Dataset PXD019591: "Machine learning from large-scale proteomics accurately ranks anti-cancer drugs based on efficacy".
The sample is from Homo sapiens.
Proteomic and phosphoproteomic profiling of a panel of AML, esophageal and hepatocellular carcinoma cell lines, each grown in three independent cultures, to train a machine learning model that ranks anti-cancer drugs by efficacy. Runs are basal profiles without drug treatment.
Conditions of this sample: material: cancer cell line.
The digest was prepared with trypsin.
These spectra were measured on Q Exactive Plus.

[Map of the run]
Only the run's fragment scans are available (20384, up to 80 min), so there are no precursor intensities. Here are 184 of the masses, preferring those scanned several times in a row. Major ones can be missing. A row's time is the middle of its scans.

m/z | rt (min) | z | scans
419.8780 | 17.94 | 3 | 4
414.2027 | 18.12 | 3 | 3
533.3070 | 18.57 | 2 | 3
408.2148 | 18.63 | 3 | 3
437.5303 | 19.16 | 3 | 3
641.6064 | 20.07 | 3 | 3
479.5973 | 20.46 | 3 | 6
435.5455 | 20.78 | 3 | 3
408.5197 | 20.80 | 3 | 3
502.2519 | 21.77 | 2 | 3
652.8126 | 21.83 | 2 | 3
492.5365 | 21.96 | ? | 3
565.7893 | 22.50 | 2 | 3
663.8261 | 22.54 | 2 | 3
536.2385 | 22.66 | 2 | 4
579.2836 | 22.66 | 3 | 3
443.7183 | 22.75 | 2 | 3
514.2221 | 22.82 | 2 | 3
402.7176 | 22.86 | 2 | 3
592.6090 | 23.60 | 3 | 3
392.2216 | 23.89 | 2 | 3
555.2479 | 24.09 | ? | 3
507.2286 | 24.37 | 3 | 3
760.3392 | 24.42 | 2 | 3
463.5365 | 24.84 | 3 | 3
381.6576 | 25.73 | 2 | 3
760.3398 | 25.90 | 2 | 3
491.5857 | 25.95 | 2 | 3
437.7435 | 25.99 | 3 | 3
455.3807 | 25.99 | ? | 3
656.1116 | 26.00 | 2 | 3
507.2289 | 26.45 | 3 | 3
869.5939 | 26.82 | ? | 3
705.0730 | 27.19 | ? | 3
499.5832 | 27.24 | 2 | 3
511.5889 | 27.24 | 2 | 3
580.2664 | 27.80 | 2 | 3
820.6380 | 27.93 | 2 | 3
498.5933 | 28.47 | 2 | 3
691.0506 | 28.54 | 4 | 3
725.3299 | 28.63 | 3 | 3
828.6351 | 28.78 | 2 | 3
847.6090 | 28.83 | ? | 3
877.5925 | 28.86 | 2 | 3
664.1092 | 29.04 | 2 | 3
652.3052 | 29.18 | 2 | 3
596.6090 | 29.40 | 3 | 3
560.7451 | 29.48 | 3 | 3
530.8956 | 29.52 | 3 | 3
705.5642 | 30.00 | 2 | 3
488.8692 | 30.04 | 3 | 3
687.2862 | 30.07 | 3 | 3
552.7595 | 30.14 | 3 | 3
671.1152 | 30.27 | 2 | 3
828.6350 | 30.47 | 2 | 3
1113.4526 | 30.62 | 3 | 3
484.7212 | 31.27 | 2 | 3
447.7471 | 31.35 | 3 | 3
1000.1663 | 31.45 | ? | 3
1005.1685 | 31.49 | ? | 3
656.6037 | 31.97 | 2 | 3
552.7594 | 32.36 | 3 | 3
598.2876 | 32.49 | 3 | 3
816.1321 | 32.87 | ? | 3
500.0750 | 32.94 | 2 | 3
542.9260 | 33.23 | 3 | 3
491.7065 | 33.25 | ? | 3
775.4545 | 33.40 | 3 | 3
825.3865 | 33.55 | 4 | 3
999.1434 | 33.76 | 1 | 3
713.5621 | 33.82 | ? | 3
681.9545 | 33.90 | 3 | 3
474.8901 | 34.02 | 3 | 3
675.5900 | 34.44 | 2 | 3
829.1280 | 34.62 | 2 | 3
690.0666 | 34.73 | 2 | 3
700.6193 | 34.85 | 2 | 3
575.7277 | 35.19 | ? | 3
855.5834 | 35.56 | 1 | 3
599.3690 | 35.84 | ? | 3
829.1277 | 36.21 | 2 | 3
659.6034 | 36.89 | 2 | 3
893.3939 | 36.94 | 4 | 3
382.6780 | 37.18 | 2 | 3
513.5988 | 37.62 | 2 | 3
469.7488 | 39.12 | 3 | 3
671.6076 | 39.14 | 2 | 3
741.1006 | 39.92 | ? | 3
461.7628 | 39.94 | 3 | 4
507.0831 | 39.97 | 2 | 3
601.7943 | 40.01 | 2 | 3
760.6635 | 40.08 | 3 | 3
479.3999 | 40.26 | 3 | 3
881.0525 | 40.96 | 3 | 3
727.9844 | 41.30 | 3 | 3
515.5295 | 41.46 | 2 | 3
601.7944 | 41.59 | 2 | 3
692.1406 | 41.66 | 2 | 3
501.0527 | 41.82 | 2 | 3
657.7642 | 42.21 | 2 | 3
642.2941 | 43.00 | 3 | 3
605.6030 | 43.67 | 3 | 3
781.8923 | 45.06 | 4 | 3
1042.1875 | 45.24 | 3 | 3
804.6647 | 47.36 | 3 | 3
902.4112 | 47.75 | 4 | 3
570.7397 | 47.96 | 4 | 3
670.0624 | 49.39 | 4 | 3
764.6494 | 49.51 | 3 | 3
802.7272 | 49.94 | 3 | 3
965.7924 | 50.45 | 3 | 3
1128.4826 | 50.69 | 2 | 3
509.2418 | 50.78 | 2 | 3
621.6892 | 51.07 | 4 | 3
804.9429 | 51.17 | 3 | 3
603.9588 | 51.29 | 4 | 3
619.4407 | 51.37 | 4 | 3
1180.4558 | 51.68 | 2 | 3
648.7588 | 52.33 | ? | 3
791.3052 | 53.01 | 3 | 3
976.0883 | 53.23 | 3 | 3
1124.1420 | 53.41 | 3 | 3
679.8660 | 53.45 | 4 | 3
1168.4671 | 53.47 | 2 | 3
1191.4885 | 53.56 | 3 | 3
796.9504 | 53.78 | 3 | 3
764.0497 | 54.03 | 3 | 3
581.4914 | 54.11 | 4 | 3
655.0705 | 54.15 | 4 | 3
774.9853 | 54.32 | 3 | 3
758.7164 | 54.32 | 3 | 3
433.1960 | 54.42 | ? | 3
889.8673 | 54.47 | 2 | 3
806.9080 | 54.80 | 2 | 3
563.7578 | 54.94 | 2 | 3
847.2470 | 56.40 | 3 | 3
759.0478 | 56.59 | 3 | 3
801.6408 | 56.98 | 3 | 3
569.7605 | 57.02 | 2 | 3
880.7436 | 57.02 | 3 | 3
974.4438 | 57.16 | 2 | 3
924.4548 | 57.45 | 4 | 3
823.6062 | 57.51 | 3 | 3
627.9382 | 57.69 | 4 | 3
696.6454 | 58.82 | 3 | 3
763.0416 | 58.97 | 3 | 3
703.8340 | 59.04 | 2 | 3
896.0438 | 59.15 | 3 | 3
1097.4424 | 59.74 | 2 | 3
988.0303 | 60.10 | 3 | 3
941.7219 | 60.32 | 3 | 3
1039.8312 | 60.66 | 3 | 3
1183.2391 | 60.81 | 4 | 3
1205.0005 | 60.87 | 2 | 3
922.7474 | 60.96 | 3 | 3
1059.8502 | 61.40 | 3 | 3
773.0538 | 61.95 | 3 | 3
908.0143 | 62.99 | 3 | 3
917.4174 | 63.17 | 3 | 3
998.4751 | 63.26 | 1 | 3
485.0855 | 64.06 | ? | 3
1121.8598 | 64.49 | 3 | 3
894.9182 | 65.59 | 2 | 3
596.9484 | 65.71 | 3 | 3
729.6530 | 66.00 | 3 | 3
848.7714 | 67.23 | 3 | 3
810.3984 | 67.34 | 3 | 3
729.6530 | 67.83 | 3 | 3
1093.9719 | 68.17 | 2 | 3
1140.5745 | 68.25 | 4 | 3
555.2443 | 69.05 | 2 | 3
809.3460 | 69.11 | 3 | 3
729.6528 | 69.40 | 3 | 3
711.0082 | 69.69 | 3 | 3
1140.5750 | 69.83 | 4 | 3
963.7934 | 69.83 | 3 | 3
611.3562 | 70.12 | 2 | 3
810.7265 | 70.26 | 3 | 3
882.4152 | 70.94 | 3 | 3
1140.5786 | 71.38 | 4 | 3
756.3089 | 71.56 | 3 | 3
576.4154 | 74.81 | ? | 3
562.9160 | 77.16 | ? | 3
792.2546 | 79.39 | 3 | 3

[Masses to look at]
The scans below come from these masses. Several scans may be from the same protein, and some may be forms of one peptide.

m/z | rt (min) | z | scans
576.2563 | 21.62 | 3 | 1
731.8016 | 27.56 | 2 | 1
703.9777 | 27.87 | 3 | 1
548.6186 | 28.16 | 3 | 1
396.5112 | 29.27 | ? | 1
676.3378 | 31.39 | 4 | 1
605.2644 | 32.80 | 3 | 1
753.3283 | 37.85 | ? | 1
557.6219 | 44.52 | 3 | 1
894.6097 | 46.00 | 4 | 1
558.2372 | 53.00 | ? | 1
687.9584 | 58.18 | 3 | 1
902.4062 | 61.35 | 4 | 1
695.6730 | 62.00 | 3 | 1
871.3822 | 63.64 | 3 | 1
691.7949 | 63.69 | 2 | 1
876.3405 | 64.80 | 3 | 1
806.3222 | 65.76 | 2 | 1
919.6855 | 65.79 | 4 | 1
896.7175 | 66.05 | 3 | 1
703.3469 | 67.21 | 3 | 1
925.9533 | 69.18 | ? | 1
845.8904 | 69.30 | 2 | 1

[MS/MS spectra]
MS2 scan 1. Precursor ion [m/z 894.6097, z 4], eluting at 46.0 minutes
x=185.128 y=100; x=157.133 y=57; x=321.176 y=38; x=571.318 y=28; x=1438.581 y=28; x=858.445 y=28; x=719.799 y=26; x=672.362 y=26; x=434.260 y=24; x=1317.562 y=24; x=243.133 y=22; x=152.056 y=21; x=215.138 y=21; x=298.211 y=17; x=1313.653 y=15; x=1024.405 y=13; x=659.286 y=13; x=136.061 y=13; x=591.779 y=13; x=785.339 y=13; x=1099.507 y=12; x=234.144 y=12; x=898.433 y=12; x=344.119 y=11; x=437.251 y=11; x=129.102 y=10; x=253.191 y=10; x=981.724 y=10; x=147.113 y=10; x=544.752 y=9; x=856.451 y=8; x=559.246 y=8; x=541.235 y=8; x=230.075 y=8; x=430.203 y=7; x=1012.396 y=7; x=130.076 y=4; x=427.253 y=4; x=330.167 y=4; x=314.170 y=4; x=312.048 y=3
Candidate sequences:
1. IALESEGRPEEQM[Oxidation]ES[Phospho]DNC[Carbamidomethyl]SGGDDDWTHLSSK (0.60)
2. IALESEGRPEEQM[Oxidation]ESDNC[Carbamidomethyl]S[Phospho]GGDDDWTHLSSK (0.25)
Interpreted peaks (best match):
x=185.128 y=100 b2; x=157.133 y=57 a2; x=321.176 y=38 y3; x=571.318 y=28 y5; x=1438.581 y=28 ?; x=858.445 y=28 y7; x=719.799 y=26 ?; x=672.362 y=26 y6; x=434.260 y=24 y4; x=1317.562 y=24 y12; x=243.133 y=22 int(LE); x=152.056 y=21 ?; x=215.138 y=21 int(LE-28); x=298.211 y=17 b3; x=1313.653 y=15 ?; x=1024.405 y=13 ?; x=659.286 y=13 y12^2+; x=136.061 y=13 ?; x=591.779 y=13 ?; x=785.339 y=13 ?; x=1099.507 y=12 ?; x=234.144 y=12 y2; x=898.433 y=12 ?; x=344.119 y=11 ?; x=437.251 y=11 ?; x=129.102 y=10 y1-18; x=253.191 y=10 ?; x=981.724 y=10 ?; x=147.113 y=10 y1; x=544.752 y=9 y9^2+; x=856.451 y=8 b8; x=559.246 y=8 ?; x=541.235 y=8 ?; x=230.075 y=8 int(DN); x=430.203 y=7 int(SEGR); x=1012.396 y=7 ?; x=130.076 y=4 ?; x=427.253 y=4 b4; x=330.167 y=4 int(LES); x=314.170 y=4 int(ALE); x=312.048 y=3 ?

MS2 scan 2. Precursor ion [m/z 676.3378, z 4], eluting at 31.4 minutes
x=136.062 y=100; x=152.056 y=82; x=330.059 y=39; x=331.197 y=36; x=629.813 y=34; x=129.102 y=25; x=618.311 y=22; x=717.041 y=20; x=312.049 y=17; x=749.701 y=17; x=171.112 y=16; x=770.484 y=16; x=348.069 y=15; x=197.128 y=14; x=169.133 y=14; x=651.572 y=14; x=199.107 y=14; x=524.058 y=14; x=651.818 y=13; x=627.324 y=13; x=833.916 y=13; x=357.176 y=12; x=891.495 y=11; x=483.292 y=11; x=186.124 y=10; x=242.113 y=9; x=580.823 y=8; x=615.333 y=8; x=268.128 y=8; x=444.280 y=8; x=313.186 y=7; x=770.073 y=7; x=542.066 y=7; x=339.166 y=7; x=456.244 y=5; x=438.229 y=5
Candidate sequences:
1. VPTSAPSLGKPNKS[Phospho]PHSS[Phospho]PTKLPSK (0.65)
2. VPTSAPSLGKPNKS[Phospho]PHS[Phospho]SPTKLPSK (0.15)
Interpreted peaks (best match):
x=136.062 y=100 ?; x=152.056 y=82 ?; x=330.059 y=39 ?; x=331.197 y=36 y3; x=629.813 y=34 y11^2+; x=129.102 y=25 y1-18; x=618.311 y=22 ?; x=717.041 y=20 ?; x=312.049 y=17 ?; x=749.701 y=17 y20^3+; x=171.112 y=16 ?; x=770.484 y=16 y7; x=348.069 y=15 ?; x=197.128 y=14 b2; x=169.133 y=14 a2; x=651.572 y=14 y24^4+; x=199.107 y=14 ?; x=524.058 y=14 ?; x=651.818 y=13 y24^4+ isotope; x=627.324 y=13 ?; x=833.916 y=13 y15-98^2+; x=357.176 y=12 int(PTSA); x=891.495 y=11 ?; x=483.292 y=11 int(PSLGK); x=186.124 y=10 ?; x=242.113 y=9 ?; x=580.823 y=8 y11-98^2+; x=615.333 y=8 ?; x=268.128 y=8 ?; x=444.280 y=8 y4; x=313.186 y=7 y3-18; x=770.073 y=7 ?; x=542.066 y=7 ?; x=339.166 y=7 ?; x=456.244 y=5 b5; x=438.229 y=5 b5-18

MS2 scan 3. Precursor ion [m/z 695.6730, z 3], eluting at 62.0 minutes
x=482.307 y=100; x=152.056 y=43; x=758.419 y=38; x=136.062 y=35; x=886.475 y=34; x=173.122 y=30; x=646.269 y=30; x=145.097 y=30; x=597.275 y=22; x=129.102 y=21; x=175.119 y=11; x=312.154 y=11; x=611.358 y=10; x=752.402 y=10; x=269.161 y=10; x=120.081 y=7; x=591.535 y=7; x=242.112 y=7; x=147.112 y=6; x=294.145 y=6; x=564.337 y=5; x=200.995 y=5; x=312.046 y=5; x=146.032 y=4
Candidate sequences:
1. TAS[Phospho]EINFDKLQFEPPLR (0.55)
2. T[Phospho]ASEINFDKLQFEPPLR (0.45)
Interpreted peaks (best match):
x=482.307 y=100 y4; x=152.056 y=43 ?; x=758.419 y=38 y6; x=136.062 y=35 ?; x=886.475 y=34 y7; x=173.122 y=30 ?; x=646.269 y=30 ?; x=145.097 y=30 a2; x=597.275 y=22 ?; x=129.102 y=21 ?; x=175.119 y=11 y1; x=312.154 y=11 ?; x=611.358 y=10 y5; x=752.402 y=10 y12^2+; x=269.161 y=10 ?; x=120.081 y=7 immonium F; x=591.535 y=7 ?; x=242.112 y=7 b3-98; x=147.112 y=6 ?; x=294.145 y=6 ?; x=564.337 y=5 y9^2+; x=200.995 y=5 ?; x=312.046 y=5 ?; x=146.032 y=4 ?

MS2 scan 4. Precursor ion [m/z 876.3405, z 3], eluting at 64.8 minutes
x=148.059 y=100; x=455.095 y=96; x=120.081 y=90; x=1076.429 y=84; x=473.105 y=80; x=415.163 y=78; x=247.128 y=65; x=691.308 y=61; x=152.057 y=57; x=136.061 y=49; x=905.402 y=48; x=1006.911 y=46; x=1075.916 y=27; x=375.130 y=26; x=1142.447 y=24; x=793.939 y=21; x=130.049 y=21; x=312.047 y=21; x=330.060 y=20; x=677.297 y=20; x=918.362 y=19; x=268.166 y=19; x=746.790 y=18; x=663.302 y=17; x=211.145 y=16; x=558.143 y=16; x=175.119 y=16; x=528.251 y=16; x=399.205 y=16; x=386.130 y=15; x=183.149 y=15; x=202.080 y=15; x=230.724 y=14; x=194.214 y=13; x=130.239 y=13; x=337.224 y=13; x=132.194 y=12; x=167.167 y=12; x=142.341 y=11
Candidate sequences:
1. LPGMEYVDGDFQC[Carbamidomethyl]HTFDS[Phospho]SNVE (0.40)
2. LPGMEYVDGDFQC[Carbamidomethyl]HTFDSS[Phospho]NVE (0.30)
3. LPGMEYVDGDFQC[Carbamidomethyl]HT[Phospho]FDSSNVE (0.15)
Interpreted peaks (best match):
x=148.059 y=100 y1; x=455.095 y=96 ?; x=120.081 y=90 immonium F; x=1076.429 y=84 ?; x=473.105 y=80 ?; x=415.163 y=78 int(PGME); x=247.128 y=65 y2; x=691.308 y=61 b6; x=152.057 y=57 ?; x=136.061 y=49 ?; x=905.402 y=48 b8; x=1006.911 y=46 b17^2+; x=1075.916 y=27 ?; x=375.130 y=26 ?; x=1142.447 y=24 ?; x=793.939 y=21 ?; x=130.049 y=21 y1-18; x=312.047 y=21 ?; x=330.060 y=20 ?; x=677.297 y=20 int(PGMEYV); x=918.362 y=19 ?; x=268.166 y=19 b3; x=746.790 y=18 ?; x=663.302 y=17 ?; x=211.145 y=16 b2; x=558.143 y=16 ?; x=175.119 y=16 ?; x=528.251 y=16 b5; x=399.205 y=16 b4; x=386.130 y=15 ?; x=183.149 y=15 a2; x=202.080 y=15 ?; x=230.724 y=14 ?; x=194.214 y=13 ?; x=130.239 y=13 ?; x=337.224 y=13 ?; x=132.194 y=12 ?; x=167.167 y=12 ?; x=142.341 y=11 ?

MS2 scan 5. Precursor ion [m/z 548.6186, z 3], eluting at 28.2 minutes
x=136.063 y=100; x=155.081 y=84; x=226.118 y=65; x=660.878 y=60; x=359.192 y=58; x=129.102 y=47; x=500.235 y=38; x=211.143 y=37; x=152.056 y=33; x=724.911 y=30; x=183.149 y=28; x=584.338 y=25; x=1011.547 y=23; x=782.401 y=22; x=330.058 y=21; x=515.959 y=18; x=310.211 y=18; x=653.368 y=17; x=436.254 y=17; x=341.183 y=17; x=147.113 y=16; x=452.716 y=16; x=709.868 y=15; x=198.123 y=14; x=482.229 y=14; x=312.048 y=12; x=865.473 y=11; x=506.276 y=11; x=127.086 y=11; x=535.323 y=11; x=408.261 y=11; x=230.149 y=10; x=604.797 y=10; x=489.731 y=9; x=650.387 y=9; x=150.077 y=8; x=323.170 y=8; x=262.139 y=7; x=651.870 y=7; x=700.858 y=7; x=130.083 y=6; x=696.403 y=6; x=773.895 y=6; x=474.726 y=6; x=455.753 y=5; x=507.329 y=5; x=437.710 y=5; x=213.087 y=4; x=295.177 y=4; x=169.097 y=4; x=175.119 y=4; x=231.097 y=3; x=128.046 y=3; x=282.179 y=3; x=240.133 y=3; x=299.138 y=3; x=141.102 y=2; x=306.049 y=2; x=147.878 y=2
Candidate sequences:
1. PGAPLVTKES[Phospho]PKPDK (0.99)
Interpreted peaks:
x=136.063 y=100 ?; x=155.081 y=84 b2; x=226.118 y=65 b3; x=660.878 y=60 y12-98^2+; x=359.192 y=58 y3; x=129.102 y=47 y1-18; x=500.235 y=38 ?; x=211.143 y=37 int(PL); x=152.056 y=33 ?; x=724.911 y=30 y14-98^2+; x=183.149 y=28 int(PL-28); x=584.338 y=25 y5; x=1011.547 y=23 y9-98; x=782.401 y=22 y7-98; x=330.058 y=21 ?; x=515.959 y=18 precursor-98^3+; x=310.211 y=18 int(PLV); x=653.368 y=17 ?; x=436.254 y=17 b5; x=341.183 y=17 y3-18; x=147.113 y=16 y1; x=452.716 y=16 ?; x=709.868 y=15 y12^2+; x=198.123 y=14 a3; x=482.229 y=14 ?; x=312.048 y=12 ?; x=865.473 y=11 ?; x=506.276 y=11 y9-98^2+; x=127.086 y=11 a2; x=535.323 y=11 b6; x=408.261 y=11 a5; x=230.149 y=10 int(TK); x=604.797 y=10 y10^2+; x=489.731 y=9 ?; x=650.387 y=9 ?; x=150.077 y=8 ?; x=323.170 y=8 b4; x=262.139 y=7 y2; x=651.870 y=7 ?; x=700.858 y=7 y12-18^2+; x=130.083 y=6 ?; x=696.403 y=6 y13-98^2+; x=773.895 y=6 y14^2+; x=474.726 y=6 ?; x=455.753 y=5 y8-98^2+; x=507.329 y=5 a6; x=437.710 y=5 ?; x=213.087 y=4 int(PD); x=295.177 y=4 a4; x=169.097 y=4 int(AP); x=175.119 y=4 ?; x=231.097 y=3 ?; x=128.046 y=3 ?; x=282.179 y=3 int(APL); x=240.133 y=3 ?; x=299.138 y=3 ?; x=141.102 y=2 int(AP-28); x=306.049 y=2 ?; x=147.878 y=2 ?

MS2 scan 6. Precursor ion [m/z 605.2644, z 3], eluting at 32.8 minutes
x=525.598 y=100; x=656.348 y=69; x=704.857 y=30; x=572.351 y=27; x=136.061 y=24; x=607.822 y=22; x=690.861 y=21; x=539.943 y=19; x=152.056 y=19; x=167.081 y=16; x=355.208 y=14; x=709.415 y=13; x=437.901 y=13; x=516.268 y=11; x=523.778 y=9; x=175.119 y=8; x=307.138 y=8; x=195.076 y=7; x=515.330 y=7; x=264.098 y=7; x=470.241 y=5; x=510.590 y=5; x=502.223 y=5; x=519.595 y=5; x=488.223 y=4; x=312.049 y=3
Candidate sequences:
1. AS[Phospho]PS[Phospho]PPAHAEHGGVLAR (0.99)
Interpreted peaks:
x=525.598 y=100 ?; x=656.348 y=69 y13^2+; x=704.857 y=30 ?; x=572.351 y=27 y6; x=136.061 y=24 ?; x=607.822 y=22 y12^2+; x=690.861 y=21 y14-98^2+; x=539.943 y=19 ?; x=152.056 y=19 ?; x=167.081 y=16 ?; x=355.208 y=14 y7^2+; x=709.415 y=13 y7; x=437.901 y=13 ?; x=516.268 y=11 ?; x=523.778 y=9 y10^2+; x=175.119 y=8 y1; x=307.138 y=8 ?; x=195.076 y=7 ?; x=515.330 y=7 y5; x=264.098 y=7 ?; x=470.241 y=5 ?; x=510.590 y=5 ?; x=502.223 y=5 ?; x=519.595 y=5 ?; x=488.223 y=4 ?; x=312.049 y=3 ?

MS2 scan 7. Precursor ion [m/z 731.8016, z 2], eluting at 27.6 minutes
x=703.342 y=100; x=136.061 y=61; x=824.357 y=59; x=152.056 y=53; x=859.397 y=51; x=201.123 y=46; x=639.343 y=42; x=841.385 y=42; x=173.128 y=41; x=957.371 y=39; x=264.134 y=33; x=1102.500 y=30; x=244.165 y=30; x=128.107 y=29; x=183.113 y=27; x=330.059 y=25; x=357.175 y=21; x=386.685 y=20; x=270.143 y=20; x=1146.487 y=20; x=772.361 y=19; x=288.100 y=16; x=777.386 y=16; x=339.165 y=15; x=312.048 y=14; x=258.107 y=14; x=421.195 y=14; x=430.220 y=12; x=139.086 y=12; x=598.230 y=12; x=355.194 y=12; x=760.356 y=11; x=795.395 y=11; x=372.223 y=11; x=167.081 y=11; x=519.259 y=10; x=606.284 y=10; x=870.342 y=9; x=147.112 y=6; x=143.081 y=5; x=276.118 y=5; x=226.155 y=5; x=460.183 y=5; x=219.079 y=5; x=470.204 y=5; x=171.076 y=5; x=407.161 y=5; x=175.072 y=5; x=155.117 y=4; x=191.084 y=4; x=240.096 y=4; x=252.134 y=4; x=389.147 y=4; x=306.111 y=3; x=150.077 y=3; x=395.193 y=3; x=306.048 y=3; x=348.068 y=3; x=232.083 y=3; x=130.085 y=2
Candidate sequences:
1. VTSSMSS[Phospho]PSM[Oxidation]QPK (0.99)
Interpreted peaks:
x=703.342 y=100 y6; x=136.061 y=61 ?; x=824.357 y=59 ?; x=152.056 y=53 ?; x=859.397 y=51 y8-98; x=201.123 y=46 b2; x=639.343 y=42 y6-64; x=841.385 y=42 ?; x=173.128 y=41 a2; x=957.371 y=39 y8; x=264.134 y=33 ?; x=1102.500 y=30 ?; x=244.165 y=30 y2; x=128.107 y=29 ?; x=183.113 y=27 b2-18; x=330.059 y=25 ?; x=357.175 y=21 b4-18; x=386.685 y=20 y7-98^2+; x=270.143 y=20 b3-18; x=1146.487 y=20 ?; x=772.361 y=19 y7-98; x=288.100 y=16 int(SSM-18); x=777.386 y=16 ?; x=339.165 y=15 ?; x=312.048 y=14 ?; x=258.107 y=14 int(TSS-18); x=421.195 y=14 ?; x=430.220 y=12 ?; x=139.086 y=12 ?; x=598.230 y=12 ?; x=355.194 y=12 y3-17; x=760.356 y=11 ?; x=795.395 y=11 ?; x=372.223 y=11 y3; x=167.081 y=11 ?; x=519.259 y=10 y4; x=606.284 y=10 y5; x=870.342 y=9 y7; x=147.112 y=6 y1; x=143.081 y=5 ?; x=276.118 y=5 int(TSS); x=226.155 y=5 y2-18; x=460.183 y=5 int(PSM[Oxidation]Q); x=219.079 y=5 int(SM); x=470.204 y=5 ?; x=171.076 y=5 ?; x=407.161 y=5 int(TSSM); x=175.072 y=5 int(SS); x=155.117 y=4 ?; x=191.084 y=4 int(SM-28); x=240.096 y=4 ?; x=252.134 y=4 ?; x=389.147 y=4 ?; x=306.111 y=3 int(SSM); x=150.077 y=3 ?; x=395.193 y=3 ?; x=306.048 y=3 ?; x=348.068 y=3 ?; x=232.083 y=3 ?; x=130.085 y=2 y1-17

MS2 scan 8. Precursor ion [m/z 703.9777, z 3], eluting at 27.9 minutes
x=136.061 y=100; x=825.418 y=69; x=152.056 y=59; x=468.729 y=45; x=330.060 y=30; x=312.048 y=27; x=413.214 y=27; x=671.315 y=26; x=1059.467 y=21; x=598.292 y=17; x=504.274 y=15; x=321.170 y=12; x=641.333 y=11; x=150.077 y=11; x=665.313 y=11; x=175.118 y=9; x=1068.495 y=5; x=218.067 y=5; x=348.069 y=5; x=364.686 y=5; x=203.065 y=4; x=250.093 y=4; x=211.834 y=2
Candidate sequences:
1. SGRES[Phospho]VSTASDQPSHSLER (0.35)
2. S[Phospho]GRESVSTASDQPSHSLER (0.30)
3. SGRESVS[Phospho]TASDQPSHSLER (0.10)
4. SGRESVSTAS[Phospho]DQPSHSLER (0.05)
Interpreted peaks (best match):
x=136.061 y=100 ?; x=825.418 y=69 y7; x=152.056 y=59 ?; x=468.729 y=45 y8-17^2+; x=330.060 y=30 ?; x=312.048 y=27 ?; x=413.214 y=27 y7^2+; x=671.315 y=26 precursor-98^3+; x=1059.467 y=21 b11-98; x=598.292 y=17 b6-98; x=504.274 y=15 y4; x=321.170 y=12 y5^2+; x=641.333 y=11 y5; x=150.077 y=11 ?; x=665.313 y=11 ?; x=175.118 y=9 y1; x=1068.495 y=5 y9; x=218.067 y=5 ?; x=348.069 y=5 ?; x=364.686 y=5 y6^2+; x=203.065 y=4 int(SD); x=250.093 y=4 ?; x=211.834 y=2 ?

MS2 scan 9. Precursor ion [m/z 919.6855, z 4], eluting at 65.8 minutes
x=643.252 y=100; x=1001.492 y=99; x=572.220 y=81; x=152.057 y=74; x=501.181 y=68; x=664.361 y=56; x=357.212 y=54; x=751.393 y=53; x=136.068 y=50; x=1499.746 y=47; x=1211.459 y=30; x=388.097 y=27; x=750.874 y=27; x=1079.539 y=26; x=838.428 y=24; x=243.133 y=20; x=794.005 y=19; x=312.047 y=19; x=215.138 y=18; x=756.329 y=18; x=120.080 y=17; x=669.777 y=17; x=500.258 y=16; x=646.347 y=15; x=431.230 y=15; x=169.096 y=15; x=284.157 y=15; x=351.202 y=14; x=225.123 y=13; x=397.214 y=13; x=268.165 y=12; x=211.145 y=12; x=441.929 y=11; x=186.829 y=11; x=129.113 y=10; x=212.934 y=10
Candidate sequences:
1. KLDDQS[Phospho]EDEALELEGPLITPGSGSIYSSPGLYSK (0.80)
2. KLDDQSEDEALELEGPLIT[Phospho]PGSGSIYSSPGLYSK (0.10)
Interpreted peaks (best match):
x=643.252 y=100 ?; x=1001.492 y=99 y9; x=572.220 y=81 ?; x=152.057 y=74 ?; x=501.181 y=68 ?; x=664.361 y=56 y6; x=357.212 y=54 b3; x=751.393 y=53 y7; x=136.068 y=50 ?; x=1499.746 y=47 y15; x=1211.459 y=30 b10; x=388.097 y=27 ?; x=750.874 y=27 ?; x=1079.539 y=26 ?; x=838.428 y=24 y8; x=243.133 y=20 ?; x=794.005 y=19 ?; x=312.047 y=19 ?; x=215.138 y=18 ?; x=756.329 y=18 ?; x=120.080 y=17 ?; x=669.777 y=17 ?; x=500.258 y=16 ?; x=646.347 y=15 y6-18; x=431.230 y=15 int(PGLY); x=169.096 y=15 ?; x=284.157 y=15 y5^2+; x=351.202 y=14 ?; x=225.123 y=13 ?; x=397.214 y=13 y3; x=268.165 y=12 int(GPL); x=211.145 y=12 ?; x=441.929 y=11 ?; x=186.829 y=11 ?; x=129.113 y=10 ?; x=212.934 y=10 ?

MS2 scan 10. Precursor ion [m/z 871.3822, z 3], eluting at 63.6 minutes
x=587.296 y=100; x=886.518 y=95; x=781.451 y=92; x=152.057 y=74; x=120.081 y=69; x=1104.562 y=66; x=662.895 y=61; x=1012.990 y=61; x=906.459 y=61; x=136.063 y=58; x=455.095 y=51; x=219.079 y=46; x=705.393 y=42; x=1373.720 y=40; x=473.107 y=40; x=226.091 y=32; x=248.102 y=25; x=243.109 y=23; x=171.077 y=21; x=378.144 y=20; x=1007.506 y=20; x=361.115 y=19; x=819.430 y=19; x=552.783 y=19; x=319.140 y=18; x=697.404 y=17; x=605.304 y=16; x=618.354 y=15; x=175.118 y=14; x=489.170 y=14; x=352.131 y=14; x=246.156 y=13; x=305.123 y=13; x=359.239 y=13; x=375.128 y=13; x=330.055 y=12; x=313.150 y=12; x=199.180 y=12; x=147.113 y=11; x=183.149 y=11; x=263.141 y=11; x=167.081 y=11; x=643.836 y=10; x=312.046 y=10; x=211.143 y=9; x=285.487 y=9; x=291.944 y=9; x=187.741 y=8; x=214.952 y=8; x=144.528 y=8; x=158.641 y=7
Candidate sequences:
1. DMNQPSSSFFSIS[Phospho]PTSNSSATIAR (0.95)
Interpreted peaks:
x=587.296 y=100 y12-98^2+; x=886.518 y=95 ?; x=781.451 y=92 ?; x=152.057 y=74 ?; x=120.081 y=69 immonium F; x=1104.562 y=66 y11; x=662.895 y=61 ?; x=1012.990 y=61 ?; x=906.459 y=61 y9; x=136.063 y=58 ?; x=455.095 y=51 ?; x=219.079 y=46 a2; x=705.393 y=42 y7; x=1373.720 y=40 ?; x=473.107 y=40 ?; x=226.091 y=32 ?; x=248.102 y=25 ?; x=243.109 y=23 ?; x=171.077 y=21 ?; x=378.144 y=20 int(IS[Phospho]P); x=1007.506 y=20 y10; x=361.115 y=19 b3; x=819.430 y=19 y8; x=552.783 y=19 y11^2+; x=319.140 y=18 ?; x=697.404 y=17 ?; x=605.304 y=16 ?; x=618.354 y=15 y6; x=175.118 y=14 y1; x=489.170 y=14 b4; x=352.131 y=14 ?; x=246.156 y=13 y2; x=305.123 y=13 ?; x=359.239 y=13 y3; x=375.128 y=13 ?; x=330.055 y=12 ?; x=313.150 y=12 int(QPS); x=199.180 y=12 ?; x=147.113 y=11 ?; x=183.149 y=11 ?; x=263.141 y=11 ?; x=167.081 y=11 ?; x=643.836 y=10 y13-98^2+; x=312.046 y=10 ?; x=211.143 y=9 ?; x=285.487 y=9 ?; x=291.944 y=9 ?; x=187.741 y=8 ?; x=214.952 y=8 ?; x=144.528 y=8 ?; x=158.641 y=7 ?

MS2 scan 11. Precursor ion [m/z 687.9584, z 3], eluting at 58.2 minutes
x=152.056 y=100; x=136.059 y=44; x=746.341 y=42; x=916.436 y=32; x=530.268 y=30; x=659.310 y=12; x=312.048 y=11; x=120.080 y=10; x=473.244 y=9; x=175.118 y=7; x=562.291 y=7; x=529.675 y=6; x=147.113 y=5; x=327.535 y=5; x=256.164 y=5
Candidate sequences:
1. FS[Phospho]LC[Carbamidomethyl]SDNLEGISEGPSNR (0.45)
2. FSLC[Carbamidomethyl]S[Phospho]DNLEGISEGPSNR (0.40)
Interpreted peaks (best match):
x=152.056 y=100 ?; x=136.059 y=44 ?; x=746.341 y=42 y7; x=916.436 y=32 ?; x=530.268 y=30 y5; x=659.310 y=12 y6; x=312.048 y=11 ?; x=120.080 y=10 immonium F; x=473.244 y=9 y4; x=175.118 y=7 y1; x=562.291 y=7 ?; x=529.675 y=6 ?; x=147.113 y=5 ?; x=327.535 y=5 ?; x=256.164 y=5 ?

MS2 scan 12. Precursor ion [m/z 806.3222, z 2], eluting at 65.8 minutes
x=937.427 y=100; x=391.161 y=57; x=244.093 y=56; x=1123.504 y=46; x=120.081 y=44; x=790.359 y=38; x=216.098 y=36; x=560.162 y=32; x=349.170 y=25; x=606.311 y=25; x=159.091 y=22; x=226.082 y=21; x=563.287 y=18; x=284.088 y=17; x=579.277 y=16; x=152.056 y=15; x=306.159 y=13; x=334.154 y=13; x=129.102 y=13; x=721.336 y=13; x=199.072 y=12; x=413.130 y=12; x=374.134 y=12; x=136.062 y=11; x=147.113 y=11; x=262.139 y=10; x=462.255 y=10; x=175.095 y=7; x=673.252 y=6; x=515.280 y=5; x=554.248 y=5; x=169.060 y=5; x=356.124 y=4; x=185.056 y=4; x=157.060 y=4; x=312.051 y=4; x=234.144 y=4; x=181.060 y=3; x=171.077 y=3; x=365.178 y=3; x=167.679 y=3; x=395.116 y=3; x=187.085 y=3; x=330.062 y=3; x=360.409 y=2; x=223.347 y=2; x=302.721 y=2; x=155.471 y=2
Candidate sequences:
1. NEFWFS[Phospho]DGSLSDK (0.99)
Interpreted peaks:
x=937.427 y=100 y9-98; x=391.161 y=57 b3; x=244.093 y=56 b2; x=1123.504 y=46 y10-98; x=120.081 y=44 immonium F; x=790.359 y=38 y8-98; x=216.098 y=36 a2; x=560.162 y=32 ?; x=349.170 y=25 y3; x=606.311 y=25 y6; x=159.091 y=22 immonium W; x=226.082 y=21 b2-18; x=563.287 y=18 ?; x=284.088 y=17 ?; x=579.277 y=16 ?; x=152.056 y=15 ?; x=306.159 y=13 int(FW-28); x=334.154 y=13 int(FW); x=129.102 y=13 y1-18; x=721.336 y=13 y7; x=199.072 y=12 ?; x=413.130 y=12 ?; x=374.134 y=12 b3-17; x=136.062 y=11 ?; x=147.113 y=11 y1; x=262.139 y=10 y2; x=462.255 y=10 y4; x=175.095 y=7 ?; x=673.252 y=6 ?; x=515.280 y=5 ?; x=554.248 y=5 ?; x=169.060 y=5 ?; x=356.124 y=4 ?; x=185.056 y=4 ?; x=157.060 y=4 ?; x=312.051 y=4 ?; x=234.144 y=4 ?; x=181.060 y=3 ?; x=171.077 y=3 ?; x=365.178 y=3 ?; x=167.679 y=3 ?; x=395.116 y=3 ?; x=187.085 y=3 ?; x=330.062 y=3 ?; x=360.409 y=2 ?; x=223.347 y=2 ?; x=302.721 y=2 ?; x=155.471 y=2 ?

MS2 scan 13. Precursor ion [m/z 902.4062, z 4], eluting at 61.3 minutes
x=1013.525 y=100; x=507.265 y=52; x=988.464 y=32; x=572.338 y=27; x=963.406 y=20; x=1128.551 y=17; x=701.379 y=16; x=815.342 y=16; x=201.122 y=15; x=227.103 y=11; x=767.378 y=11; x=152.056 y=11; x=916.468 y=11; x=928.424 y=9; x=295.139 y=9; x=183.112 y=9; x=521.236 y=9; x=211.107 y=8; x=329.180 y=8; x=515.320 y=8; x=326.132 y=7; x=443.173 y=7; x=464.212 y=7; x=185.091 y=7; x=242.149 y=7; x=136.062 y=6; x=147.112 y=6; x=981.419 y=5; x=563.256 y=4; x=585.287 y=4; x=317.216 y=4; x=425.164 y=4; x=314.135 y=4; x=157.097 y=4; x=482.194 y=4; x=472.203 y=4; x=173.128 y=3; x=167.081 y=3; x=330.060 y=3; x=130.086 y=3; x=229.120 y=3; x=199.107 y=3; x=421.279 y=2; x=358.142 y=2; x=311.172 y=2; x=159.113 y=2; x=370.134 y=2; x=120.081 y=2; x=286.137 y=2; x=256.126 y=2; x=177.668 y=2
Candidate sequences:
1. EVDPSTGELQS[Phospho]LQMPESEGPSSLDPSQEGPTGLK (0.65)
2. EVDPSTGELQSLQMPES[Phospho]EGPSSLDPSQEGPTGLK (0.10)
3. EVDPSTGELQSLQMPESEGPS[Phospho]SLDPSQEGPTGLK (0.05)
4. EVDPSTGELQSLQMPESEGPSS[Phospho]LDPSQEGPTGLK (0.05)
Interpreted peaks (best match):
x=1013.525 y=100 y10; x=507.265 y=52 y10^2+; x=988.464 y=32 ?; x=572.338 y=27 y6; x=963.406 y=20 ?; x=1128.551 y=17 y11; x=701.379 y=16 y7; x=815.342 y=16 b8; x=201.122 y=15 a2; x=227.103 y=11 int(PE); x=767.378 y=11 ?; x=152.056 y=11 ?; x=916.468 y=11 y9; x=928.424 y=9 b9; x=295.139 y=9 ?; x=183.112 y=9 ?; x=521.236 y=9 ?; x=211.107 y=8 b2-18; x=329.180 y=8 ?; x=515.320 y=8 y5; x=326.132 y=7 b3-18; x=443.173 y=7 int(PESE); x=464.212 y=7 ?; x=185.091 y=7 int(PS); x=242.149 y=7 int(LQ); x=136.062 y=6 ?; x=147.112 y=6 y1; x=981.419 y=5 ?; x=563.256 y=4 ?; x=585.287 y=4 int(PSTGEL); x=317.216 y=4 y3; x=425.164 y=4 ?; x=314.135 y=4 int(PES); x=157.097 y=4 int(PS-28); x=482.194 y=4 ?; x=472.203 y=4 int(PSTGE); x=173.128 y=3 ?; x=167.081 y=3 int(PS-18); x=330.060 y=3 ?; x=130.086 y=3 y1-17; x=229.120 y=3 b2; x=199.107 y=3 int(PT); x=421.279 y=2 ?; x=358.142 y=2 int(MPE); x=311.172 y=2 ?; x=159.113 y=2 y3^2+; x=370.134 y=2 ?; x=120.081 y=2 ?; x=286.137 y=2 int(PST); x=256.126 y=2 ?; x=177.668 y=2 ?

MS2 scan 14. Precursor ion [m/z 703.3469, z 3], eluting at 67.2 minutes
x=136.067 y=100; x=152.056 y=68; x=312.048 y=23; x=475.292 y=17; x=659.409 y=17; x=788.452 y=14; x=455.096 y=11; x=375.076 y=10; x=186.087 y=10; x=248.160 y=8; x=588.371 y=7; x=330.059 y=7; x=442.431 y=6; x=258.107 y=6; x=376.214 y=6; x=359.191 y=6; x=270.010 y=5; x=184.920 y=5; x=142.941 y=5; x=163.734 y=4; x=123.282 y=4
Candidate sequences:
1. EGLGQGQS[Phospho]LEQLEALVQTK (0.90)
Interpreted peaks:
x=136.067 y=100 ?; x=152.056 y=68 ?; x=312.048 y=23 ?; x=475.292 y=17 y4; x=659.409 y=17 y6; x=788.452 y=14 y7; x=455.096 y=11 ?; x=375.076 y=10 ?; x=186.087 y=10 ?; x=248.160 y=8 y2; x=588.371 y=7 y5; x=330.059 y=7 ?; x=442.431 y=6 ?; x=258.107 y=6 ?; x=376.214 y=6 ?; x=359.191 y=6 y3-17; x=270.010 y=5 ?; x=184.920 y=5 ?; x=142.941 y=5 ?; x=163.734 y=4 ?; x=123.282 y=4 ?

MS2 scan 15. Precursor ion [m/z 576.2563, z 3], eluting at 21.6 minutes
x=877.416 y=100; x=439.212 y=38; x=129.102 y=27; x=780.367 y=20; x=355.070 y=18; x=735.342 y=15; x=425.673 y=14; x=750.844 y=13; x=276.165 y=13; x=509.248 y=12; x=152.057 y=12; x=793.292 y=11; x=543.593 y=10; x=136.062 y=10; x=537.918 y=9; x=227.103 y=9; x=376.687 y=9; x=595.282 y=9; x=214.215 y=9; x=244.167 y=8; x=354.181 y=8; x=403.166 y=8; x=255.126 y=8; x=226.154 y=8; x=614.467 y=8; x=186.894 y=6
Candidate sequences: no peptide assigned

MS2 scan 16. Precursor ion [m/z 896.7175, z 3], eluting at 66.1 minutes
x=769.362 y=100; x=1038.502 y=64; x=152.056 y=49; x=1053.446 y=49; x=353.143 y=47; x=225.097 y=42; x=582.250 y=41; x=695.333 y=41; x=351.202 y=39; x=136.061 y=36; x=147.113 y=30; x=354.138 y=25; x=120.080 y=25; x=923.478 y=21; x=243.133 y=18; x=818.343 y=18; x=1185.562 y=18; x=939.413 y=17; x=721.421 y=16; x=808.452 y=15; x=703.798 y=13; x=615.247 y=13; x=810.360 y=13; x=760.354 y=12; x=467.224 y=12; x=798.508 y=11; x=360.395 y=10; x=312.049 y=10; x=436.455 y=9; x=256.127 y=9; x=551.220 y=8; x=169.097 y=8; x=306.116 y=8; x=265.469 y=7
Candidate sequences:
1. SHELDIDENPAS[Phospho]DFDDSGSLLGFK (0.99)
Interpreted peaks:
x=769.362 y=100 y15-98^2+; x=1038.502 y=64 y10; x=152.056 y=49 ?; x=1053.446 y=49 b9; x=353.143 y=47 ?; x=225.097 y=42 b2; x=582.250 y=41 b5; x=695.333 y=41 b6; x=351.202 y=39 y3; x=136.061 y=36 ?; x=147.113 y=30 y1; x=354.138 y=25 b3; x=120.080 y=25 immonium F; x=923.478 y=21 y9; x=243.133 y=18 int(EL); x=818.343 y=18 y15^2+; x=1185.562 y=18 y11; x=939.413 y=17 b8; x=721.421 y=16 y7; x=808.452 y=15 y8; x=703.798 y=13 ?; x=615.247 y=13 ?; x=810.360 y=13 b7; x=760.354 y=12 ?; x=467.224 y=12 b4; x=798.508 y=11 ?; x=360.395 y=10 ?; x=312.049 y=10 ?; x=436.455 y=9 ?; x=256.127 y=9 ?; x=551.220 y=8 ?; x=169.097 y=8 int(PA); x=306.116 y=8 ?; x=265.469 y=7 ?

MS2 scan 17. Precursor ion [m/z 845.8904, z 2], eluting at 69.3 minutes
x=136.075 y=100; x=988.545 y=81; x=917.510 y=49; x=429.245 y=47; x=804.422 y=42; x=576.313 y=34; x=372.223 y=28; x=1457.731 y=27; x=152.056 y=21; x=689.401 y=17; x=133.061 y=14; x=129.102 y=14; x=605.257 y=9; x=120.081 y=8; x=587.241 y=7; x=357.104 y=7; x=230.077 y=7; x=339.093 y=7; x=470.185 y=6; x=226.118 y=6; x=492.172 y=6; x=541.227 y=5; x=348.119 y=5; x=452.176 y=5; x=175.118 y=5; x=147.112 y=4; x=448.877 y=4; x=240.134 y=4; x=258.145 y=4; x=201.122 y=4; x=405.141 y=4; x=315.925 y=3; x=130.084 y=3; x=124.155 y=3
Candidate sequences:
1. YS[Phospho]DGSIALDIFGPQK (0.70)
2. YSDGS[Phospho]IALDIFGPQK (0.30)
Interpreted peaks (best match):
x=136.075 y=100 immonium Y; x=988.545 y=81 y9; x=917.510 y=49 y8; x=429.245 y=47 y4; x=804.422 y=42 y7; x=576.313 y=34 y5; x=372.223 y=28 y3; x=1457.731 y=27 ?; x=152.056 y=21 ?; x=689.401 y=17 y6; x=133.061 y=14 ?; x=129.102 y=14 y1-18; x=605.257 y=9 b6-98; x=120.081 y=8 immonium F; x=587.241 y=7 ?; x=357.104 y=7 ?; x=230.077 y=7 ?; x=339.093 y=7 ?; x=470.185 y=6 ?; x=226.118 y=6 int(PQ); x=492.172 y=6 b5-98; x=541.227 y=5 ?; x=348.119 y=5 b3-98; x=452.176 y=5 ?; x=175.118 y=5 ?; x=147.112 y=4 y1; x=448.877 y=4 ?; x=240.134 y=4 ?; x=258.145 y=4 y2-17; x=201.122 y=4 int(SI); x=405.141 y=4 b4-98; x=315.925 y=3 ?; x=130.084 y=3 y1-17; x=124.155 y=3 ?

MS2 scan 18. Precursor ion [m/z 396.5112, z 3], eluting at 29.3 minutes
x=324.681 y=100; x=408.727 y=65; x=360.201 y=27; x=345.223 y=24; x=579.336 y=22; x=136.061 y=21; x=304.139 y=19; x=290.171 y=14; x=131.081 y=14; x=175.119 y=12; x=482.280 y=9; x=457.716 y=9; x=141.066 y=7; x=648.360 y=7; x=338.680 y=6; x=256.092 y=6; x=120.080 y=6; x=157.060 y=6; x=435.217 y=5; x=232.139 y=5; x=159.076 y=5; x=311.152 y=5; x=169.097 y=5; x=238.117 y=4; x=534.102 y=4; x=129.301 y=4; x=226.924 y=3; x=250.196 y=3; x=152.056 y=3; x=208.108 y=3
Candidate sequences:
1. ASDPAS[Phospho]PHIGR (0.99)
Interpreted peaks:
x=324.681 y=100 y6-98^2+; x=408.727 y=65 y8-98^2+; x=360.201 y=27 y7-98^2+; x=345.223 y=24 y3; x=579.336 y=22 y5; x=136.061 y=21 ?; x=304.139 y=19 ?; x=290.171 y=14 y5^2+; x=131.081 y=14 a2; x=175.119 y=12 y1; x=482.280 y=9 y4; x=457.716 y=9 y8^2+; x=141.066 y=7 b2-18; x=648.360 y=7 y6-98; x=338.680 y=6 ?; x=256.092 y=6 b3-18; x=120.080 y=6 ?; x=157.060 y=6 ?; x=435.217 y=5 ?; x=232.139 y=5 y2; x=159.076 y=5 b2; x=311.152 y=5 ?; x=169.097 y=5 int(PA); x=238.117 y=4 ?; x=534.102 y=4 ?; x=129.301 y=4 ?; x=226.924 y=3 ?; x=250.196 y=3 ?; x=152.056 y=3 ?; x=208.108 y=3 ?

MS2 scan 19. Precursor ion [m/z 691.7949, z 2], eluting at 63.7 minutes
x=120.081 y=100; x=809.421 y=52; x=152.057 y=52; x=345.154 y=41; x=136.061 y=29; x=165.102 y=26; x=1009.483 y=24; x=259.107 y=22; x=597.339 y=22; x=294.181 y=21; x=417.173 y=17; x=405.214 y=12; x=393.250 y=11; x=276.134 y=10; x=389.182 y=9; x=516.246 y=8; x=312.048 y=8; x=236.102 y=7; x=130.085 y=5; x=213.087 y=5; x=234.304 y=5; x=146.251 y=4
Candidate sequences:
1. FQS[Phospho]MPDGFVFK (0.99)
Interpreted peaks:
x=120.081 y=100 immonium F; x=809.421 y=52 y7; x=152.057 y=52 ?; x=345.154 y=41 b3-98; x=136.061 y=29 ?; x=165.102 y=26 ?; x=1009.483 y=24 y9-98; x=259.107 y=22 b2-17; x=597.339 y=22 y5; x=294.181 y=21 y2; x=417.173 y=17 int(PDGF); x=405.214 y=12 y7^2+; x=393.250 y=11 y3; x=276.134 y=10 b2; x=389.182 y=9 ?; x=516.246 y=8 int(PDGFV); x=312.048 y=8 ?; x=236.102 y=7 ?; x=130.085 y=5 y1-17; x=213.087 y=5 int(PD); x=234.304 y=5 ?; x=146.251 y=4 ?

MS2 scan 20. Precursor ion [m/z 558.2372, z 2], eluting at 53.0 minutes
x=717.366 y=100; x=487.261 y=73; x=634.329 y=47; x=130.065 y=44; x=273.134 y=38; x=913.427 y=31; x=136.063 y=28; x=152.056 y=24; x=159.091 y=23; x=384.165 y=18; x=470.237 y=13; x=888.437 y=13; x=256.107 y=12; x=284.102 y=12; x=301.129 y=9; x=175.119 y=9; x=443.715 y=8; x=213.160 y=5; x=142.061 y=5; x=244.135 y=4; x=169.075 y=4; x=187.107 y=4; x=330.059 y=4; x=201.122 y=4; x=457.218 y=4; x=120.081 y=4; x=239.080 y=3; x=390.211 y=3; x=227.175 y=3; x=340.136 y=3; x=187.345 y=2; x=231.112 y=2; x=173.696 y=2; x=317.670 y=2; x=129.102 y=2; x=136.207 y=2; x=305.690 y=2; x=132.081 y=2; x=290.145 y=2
Candidate sequences:
1. NWT[Phospho]FPNTR (0.99)
Interpreted peaks:
x=717.366 y=100 y6-98; x=487.261 y=73 y4; x=634.329 y=47 y5; x=130.065 y=44 ?; x=273.134 y=38 a2; x=913.427 y=31 ?; x=136.063 y=28 ?; x=152.056 y=24 ?; x=159.091 y=23 immonium W; x=384.165 y=18 b3-98; x=470.237 y=13 y4-17; x=888.437 y=13 ?; x=256.107 y=12 ?; x=284.102 y=12 b2-17; x=301.129 y=9 b2; x=175.119 y=9 y1; x=443.715 y=8 ?; x=213.160 y=5 ?; x=142.061 y=5 ?; x=244.135 y=4 y4^2+; x=169.075 y=4 ?; x=187.107 y=4 ?; x=330.059 y=4 ?; x=201.122 y=4 ?; x=457.218 y=4 ?; x=120.081 y=4 immonium F; x=239.080 y=3 ?; x=390.211 y=3 y3; x=227.175 y=3 ?; x=340.136 y=3 ?; x=187.345 y=2 ?; x=231.112 y=2 ?; x=173.696 y=2 ?; x=317.670 y=2 y5^2+; x=129.102 y=2 ?; x=136.207 y=2 ?; x=305.690 y=2 ?; x=132.081 y=2 ?; x=290.145 y=2 ?

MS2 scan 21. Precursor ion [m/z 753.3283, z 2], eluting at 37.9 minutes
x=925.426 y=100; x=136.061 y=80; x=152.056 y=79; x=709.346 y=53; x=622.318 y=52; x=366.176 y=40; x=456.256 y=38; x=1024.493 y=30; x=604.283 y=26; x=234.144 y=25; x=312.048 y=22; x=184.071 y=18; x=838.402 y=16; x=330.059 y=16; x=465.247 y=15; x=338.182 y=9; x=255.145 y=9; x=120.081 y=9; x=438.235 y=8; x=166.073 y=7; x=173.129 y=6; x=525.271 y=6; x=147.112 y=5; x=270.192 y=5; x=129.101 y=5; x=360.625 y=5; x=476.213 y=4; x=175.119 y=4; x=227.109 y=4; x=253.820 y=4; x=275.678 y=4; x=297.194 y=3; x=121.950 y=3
Candidate sequences:
1. VTS[Phospho]GGVSESPSGFSK (0.90)
2. VT[Phospho]SGGVSESPSGFSK (0.10)
Interpreted peaks (best match):
x=925.426 y=100 y9; x=136.061 y=80 ?; x=152.056 y=79 ?; x=709.346 y=53 y7; x=622.318 y=52 y6; x=366.176 y=40 ?; x=456.256 y=38 ?; x=1024.493 y=30 y10; x=604.283 y=26 y13-98^2+; x=234.144 y=25 y2; x=312.048 y=22 ?; x=184.071 y=18 ?; x=838.402 y=16 y8; x=330.059 y=16 ?; x=465.247 y=15 ?; x=338.182 y=9 ?; x=255.145 y=9 ?; x=120.081 y=9 immonium F; x=438.235 y=8 y4; x=166.073 y=7 ?; x=173.129 y=6 a2; x=525.271 y=6 y5; x=147.112 y=5 y1; x=270.192 y=5 ?; x=129.101 y=5 y1-18; x=360.625 y=5 ?; x=476.213 y=4 int(PSGFS); x=175.119 y=4 ?; x=227.109 y=4 ?; x=253.820 y=4 ?; x=275.678 y=4 ?; x=297.194 y=3 ?; x=121.950 y=3 ?

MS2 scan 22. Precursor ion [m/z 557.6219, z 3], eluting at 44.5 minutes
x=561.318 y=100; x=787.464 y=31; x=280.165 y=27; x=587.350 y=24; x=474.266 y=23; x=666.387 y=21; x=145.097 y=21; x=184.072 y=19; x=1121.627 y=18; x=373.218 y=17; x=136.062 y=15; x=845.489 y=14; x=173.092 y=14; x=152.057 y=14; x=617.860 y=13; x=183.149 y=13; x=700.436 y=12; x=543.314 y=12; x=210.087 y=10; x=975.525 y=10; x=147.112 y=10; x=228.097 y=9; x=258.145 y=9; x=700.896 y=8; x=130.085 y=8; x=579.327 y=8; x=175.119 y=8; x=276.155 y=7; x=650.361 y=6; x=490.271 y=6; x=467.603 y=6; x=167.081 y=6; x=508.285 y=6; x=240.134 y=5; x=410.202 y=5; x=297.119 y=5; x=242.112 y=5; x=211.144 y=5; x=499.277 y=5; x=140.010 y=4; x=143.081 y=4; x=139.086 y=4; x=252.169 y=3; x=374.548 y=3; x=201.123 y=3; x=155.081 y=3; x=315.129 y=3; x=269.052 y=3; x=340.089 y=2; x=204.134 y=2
Candidate sequences:
1. TAS[Phospho]PLPLRPDAPVEK (0.99)
Interpreted peaks:
x=561.318 y=100 y10^2+; x=787.464 y=31 ?; x=280.165 y=27 ?; x=587.350 y=24 ?; x=474.266 y=23 ?; x=666.387 y=21 y12^2+; x=145.097 y=21 a2; x=184.072 y=19 ?; x=1121.627 y=18 y10; x=373.218 y=17 ?; x=136.062 y=15 ?; x=845.489 y=14 ?; x=173.092 y=14 b2; x=152.057 y=14 ?; x=617.860 y=13 y11^2+; x=183.149 y=13 int(PL-28); x=700.436 y=12 ?; x=543.314 y=12 y5; x=210.087 y=10 ?; x=975.525 y=10 ?; x=147.112 y=10 y1; x=228.097 y=9 ?; x=258.145 y=9 y2-18; x=700.896 y=8 y13-98^2+; x=130.085 y=8 y1-17; x=579.327 y=8 int(PLRPD); x=175.119 y=8 ?; x=276.155 y=7 y2; x=650.361 y=6 int(PLRPDA); x=490.271 y=6 ?; x=467.603 y=6 ?; x=167.081 y=6 ?; x=508.285 y=6 ?; x=240.134 y=5 ?; x=410.202 y=5 ?; x=297.119 y=5 ?; x=242.112 y=5 b3-98; x=211.144 y=5 int(PL); x=499.277 y=5 ?; x=140.010 y=4 ?; x=143.081 y=4 ?; x=139.086 y=4 ?; x=252.169 y=3 ?; x=374.548 y=3 ?; x=201.123 y=3 ?; x=155.081 y=3 b2-18; x=315.129 y=3 ?; x=269.052 y=3 ?; x=340.089 y=2 b3; x=204.134 y=2 ?

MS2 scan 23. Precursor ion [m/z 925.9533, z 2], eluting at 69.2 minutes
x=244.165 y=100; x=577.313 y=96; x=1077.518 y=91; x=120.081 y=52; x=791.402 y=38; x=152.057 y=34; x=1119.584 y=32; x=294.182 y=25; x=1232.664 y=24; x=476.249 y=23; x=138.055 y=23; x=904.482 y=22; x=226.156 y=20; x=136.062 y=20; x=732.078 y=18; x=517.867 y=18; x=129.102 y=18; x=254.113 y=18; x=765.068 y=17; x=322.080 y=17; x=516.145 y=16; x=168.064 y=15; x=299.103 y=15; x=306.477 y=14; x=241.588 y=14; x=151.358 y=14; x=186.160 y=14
Candidate sequences:
1. GPS[Phospho]PSLLNTISLDTMPK (0.85)
2. GPSPS[Phospho]LLNTISLDTMPK (0.05)
Interpreted peaks (best match):
x=244.165 y=100 y2; x=577.313 y=96 ?; x=1077.518 y=91 ?; x=120.081 y=52 ?; x=791.402 y=38 y7; x=152.057 y=34 ?; x=1119.584 y=32 y10; x=294.182 y=25 ?; x=1232.664 y=24 y11; x=476.249 y=23 y4; x=138.055 y=23 ?; x=904.482 y=22 y8; x=226.156 y=20 y2-18; x=136.062 y=20 ?; x=732.078 y=18 ?; x=517.867 y=18 ?; x=129.102 y=18 y1-18; x=254.113 y=18 ?; x=765.068 y=17 ?; x=322.080 y=17 b3; x=516.145 y=16 ?; x=168.064 y=15 ?; x=299.103 y=15 ?; x=306.477 y=14 ?; x=241.588 y=14 ?; x=151.358 y=14 ?; x=186.160 y=14 ?

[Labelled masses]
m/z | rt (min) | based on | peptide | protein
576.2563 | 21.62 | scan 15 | unknown | -
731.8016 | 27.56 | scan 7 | VTSSMSS[Phospho]PSM[Oxidation]QPK | PPFIA1
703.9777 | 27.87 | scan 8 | SGRES[Phospho]VSTASDQPSHSLER (site uncertain) | PARD3
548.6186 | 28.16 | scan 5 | PGAPLVTKES[Phospho]PKPDK | NCKAP5L
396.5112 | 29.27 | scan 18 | ASDPAS[Phospho]PHIGR | SVIL
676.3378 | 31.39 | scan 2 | VPTSAPSLGKPNKS[Phospho]PHSS[Phospho]PTKLPSK (uncertain) | NCKAP5L, if the peptide is right
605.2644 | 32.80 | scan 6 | AS[Phospho]PS[Phospho]PPAHAEHGGVLAR | ULK1
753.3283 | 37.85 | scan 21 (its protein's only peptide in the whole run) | VTS[Phospho]GGVSESPSGFSK (site uncertain) | CHEK1 (rests on one peptide)
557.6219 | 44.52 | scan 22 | TAS[Phospho]PLPLRPDAPVEK | CHD8
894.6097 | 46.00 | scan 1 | IALESEGRPEEQM[Oxidation]ES[Phospho]DNC[Carbamidomethyl]SGGDDDWTHLSSK (site uncertain) | SQSTM1
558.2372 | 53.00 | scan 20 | NWT[Phospho]FPNTR | NCKAP5L
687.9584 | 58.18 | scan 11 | FS[Phospho]LC[Carbamidomethyl]SDNLEGISEGPSNR (site uncertain) | GAPVD1
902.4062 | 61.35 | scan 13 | EVDPSTGELQS[Phospho]LQMPESEGPSSLDPSQEGPTGLK (site uncertain) | SQSTM1
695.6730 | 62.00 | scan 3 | TAS[Phospho]EINFDKLQFEPPLR (site uncertain) | MAP4K5
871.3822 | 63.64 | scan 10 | DMNQPSSSFFSIS[Phospho]PTSNSSATIAR | STAU2
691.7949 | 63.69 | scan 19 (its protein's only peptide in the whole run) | FQS[Phospho]MPDGFVFK | CDC25B (rests on one peptide)
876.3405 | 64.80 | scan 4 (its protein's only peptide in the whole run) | LPGMEYVDGDFQC[Carbamidomethyl]HTFDS[Phospho]SNVE (site uncertain) | IGFBP5 (rests on one peptide)
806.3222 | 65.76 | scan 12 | NEFWFS[Phospho]DGSLSDK | SIPA1L2
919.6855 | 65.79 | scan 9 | KLDDQS[Phospho]EDEALELEGPLITPGSGSIYSSPGLYSK (site uncertain) | FERMT2
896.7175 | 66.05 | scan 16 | SHELDIDENPAS[Phospho]DFDDSGSLLGFK | TGS1
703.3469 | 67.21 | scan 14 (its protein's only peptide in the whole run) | EGLGQGQS[Phospho]LEQLEALVQTK | HOMER3 (rests on one peptide)
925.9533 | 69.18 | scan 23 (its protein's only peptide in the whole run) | GPS[Phospho]PSLLNTISLDTMPK (site uncertain) | MAST3 (rests on one peptide)
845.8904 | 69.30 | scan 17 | YS[Phospho]DGSIALDIFGPQK (site uncertain) | PTPN13

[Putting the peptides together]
- Scans 1 and 13: 2 peptides of Sequestosome-1 (SQSTM1, Q13501). These scans cover residues 314-378 of its 440 residues.
- Scans 5 and 20: 2 peptides of Nck-associated protein 5-like (NCKAP5L, Q9HCH0). These scans cover residues 830-844 and 1233-1240 of its 1334 residues. Scan 2 may belong here too.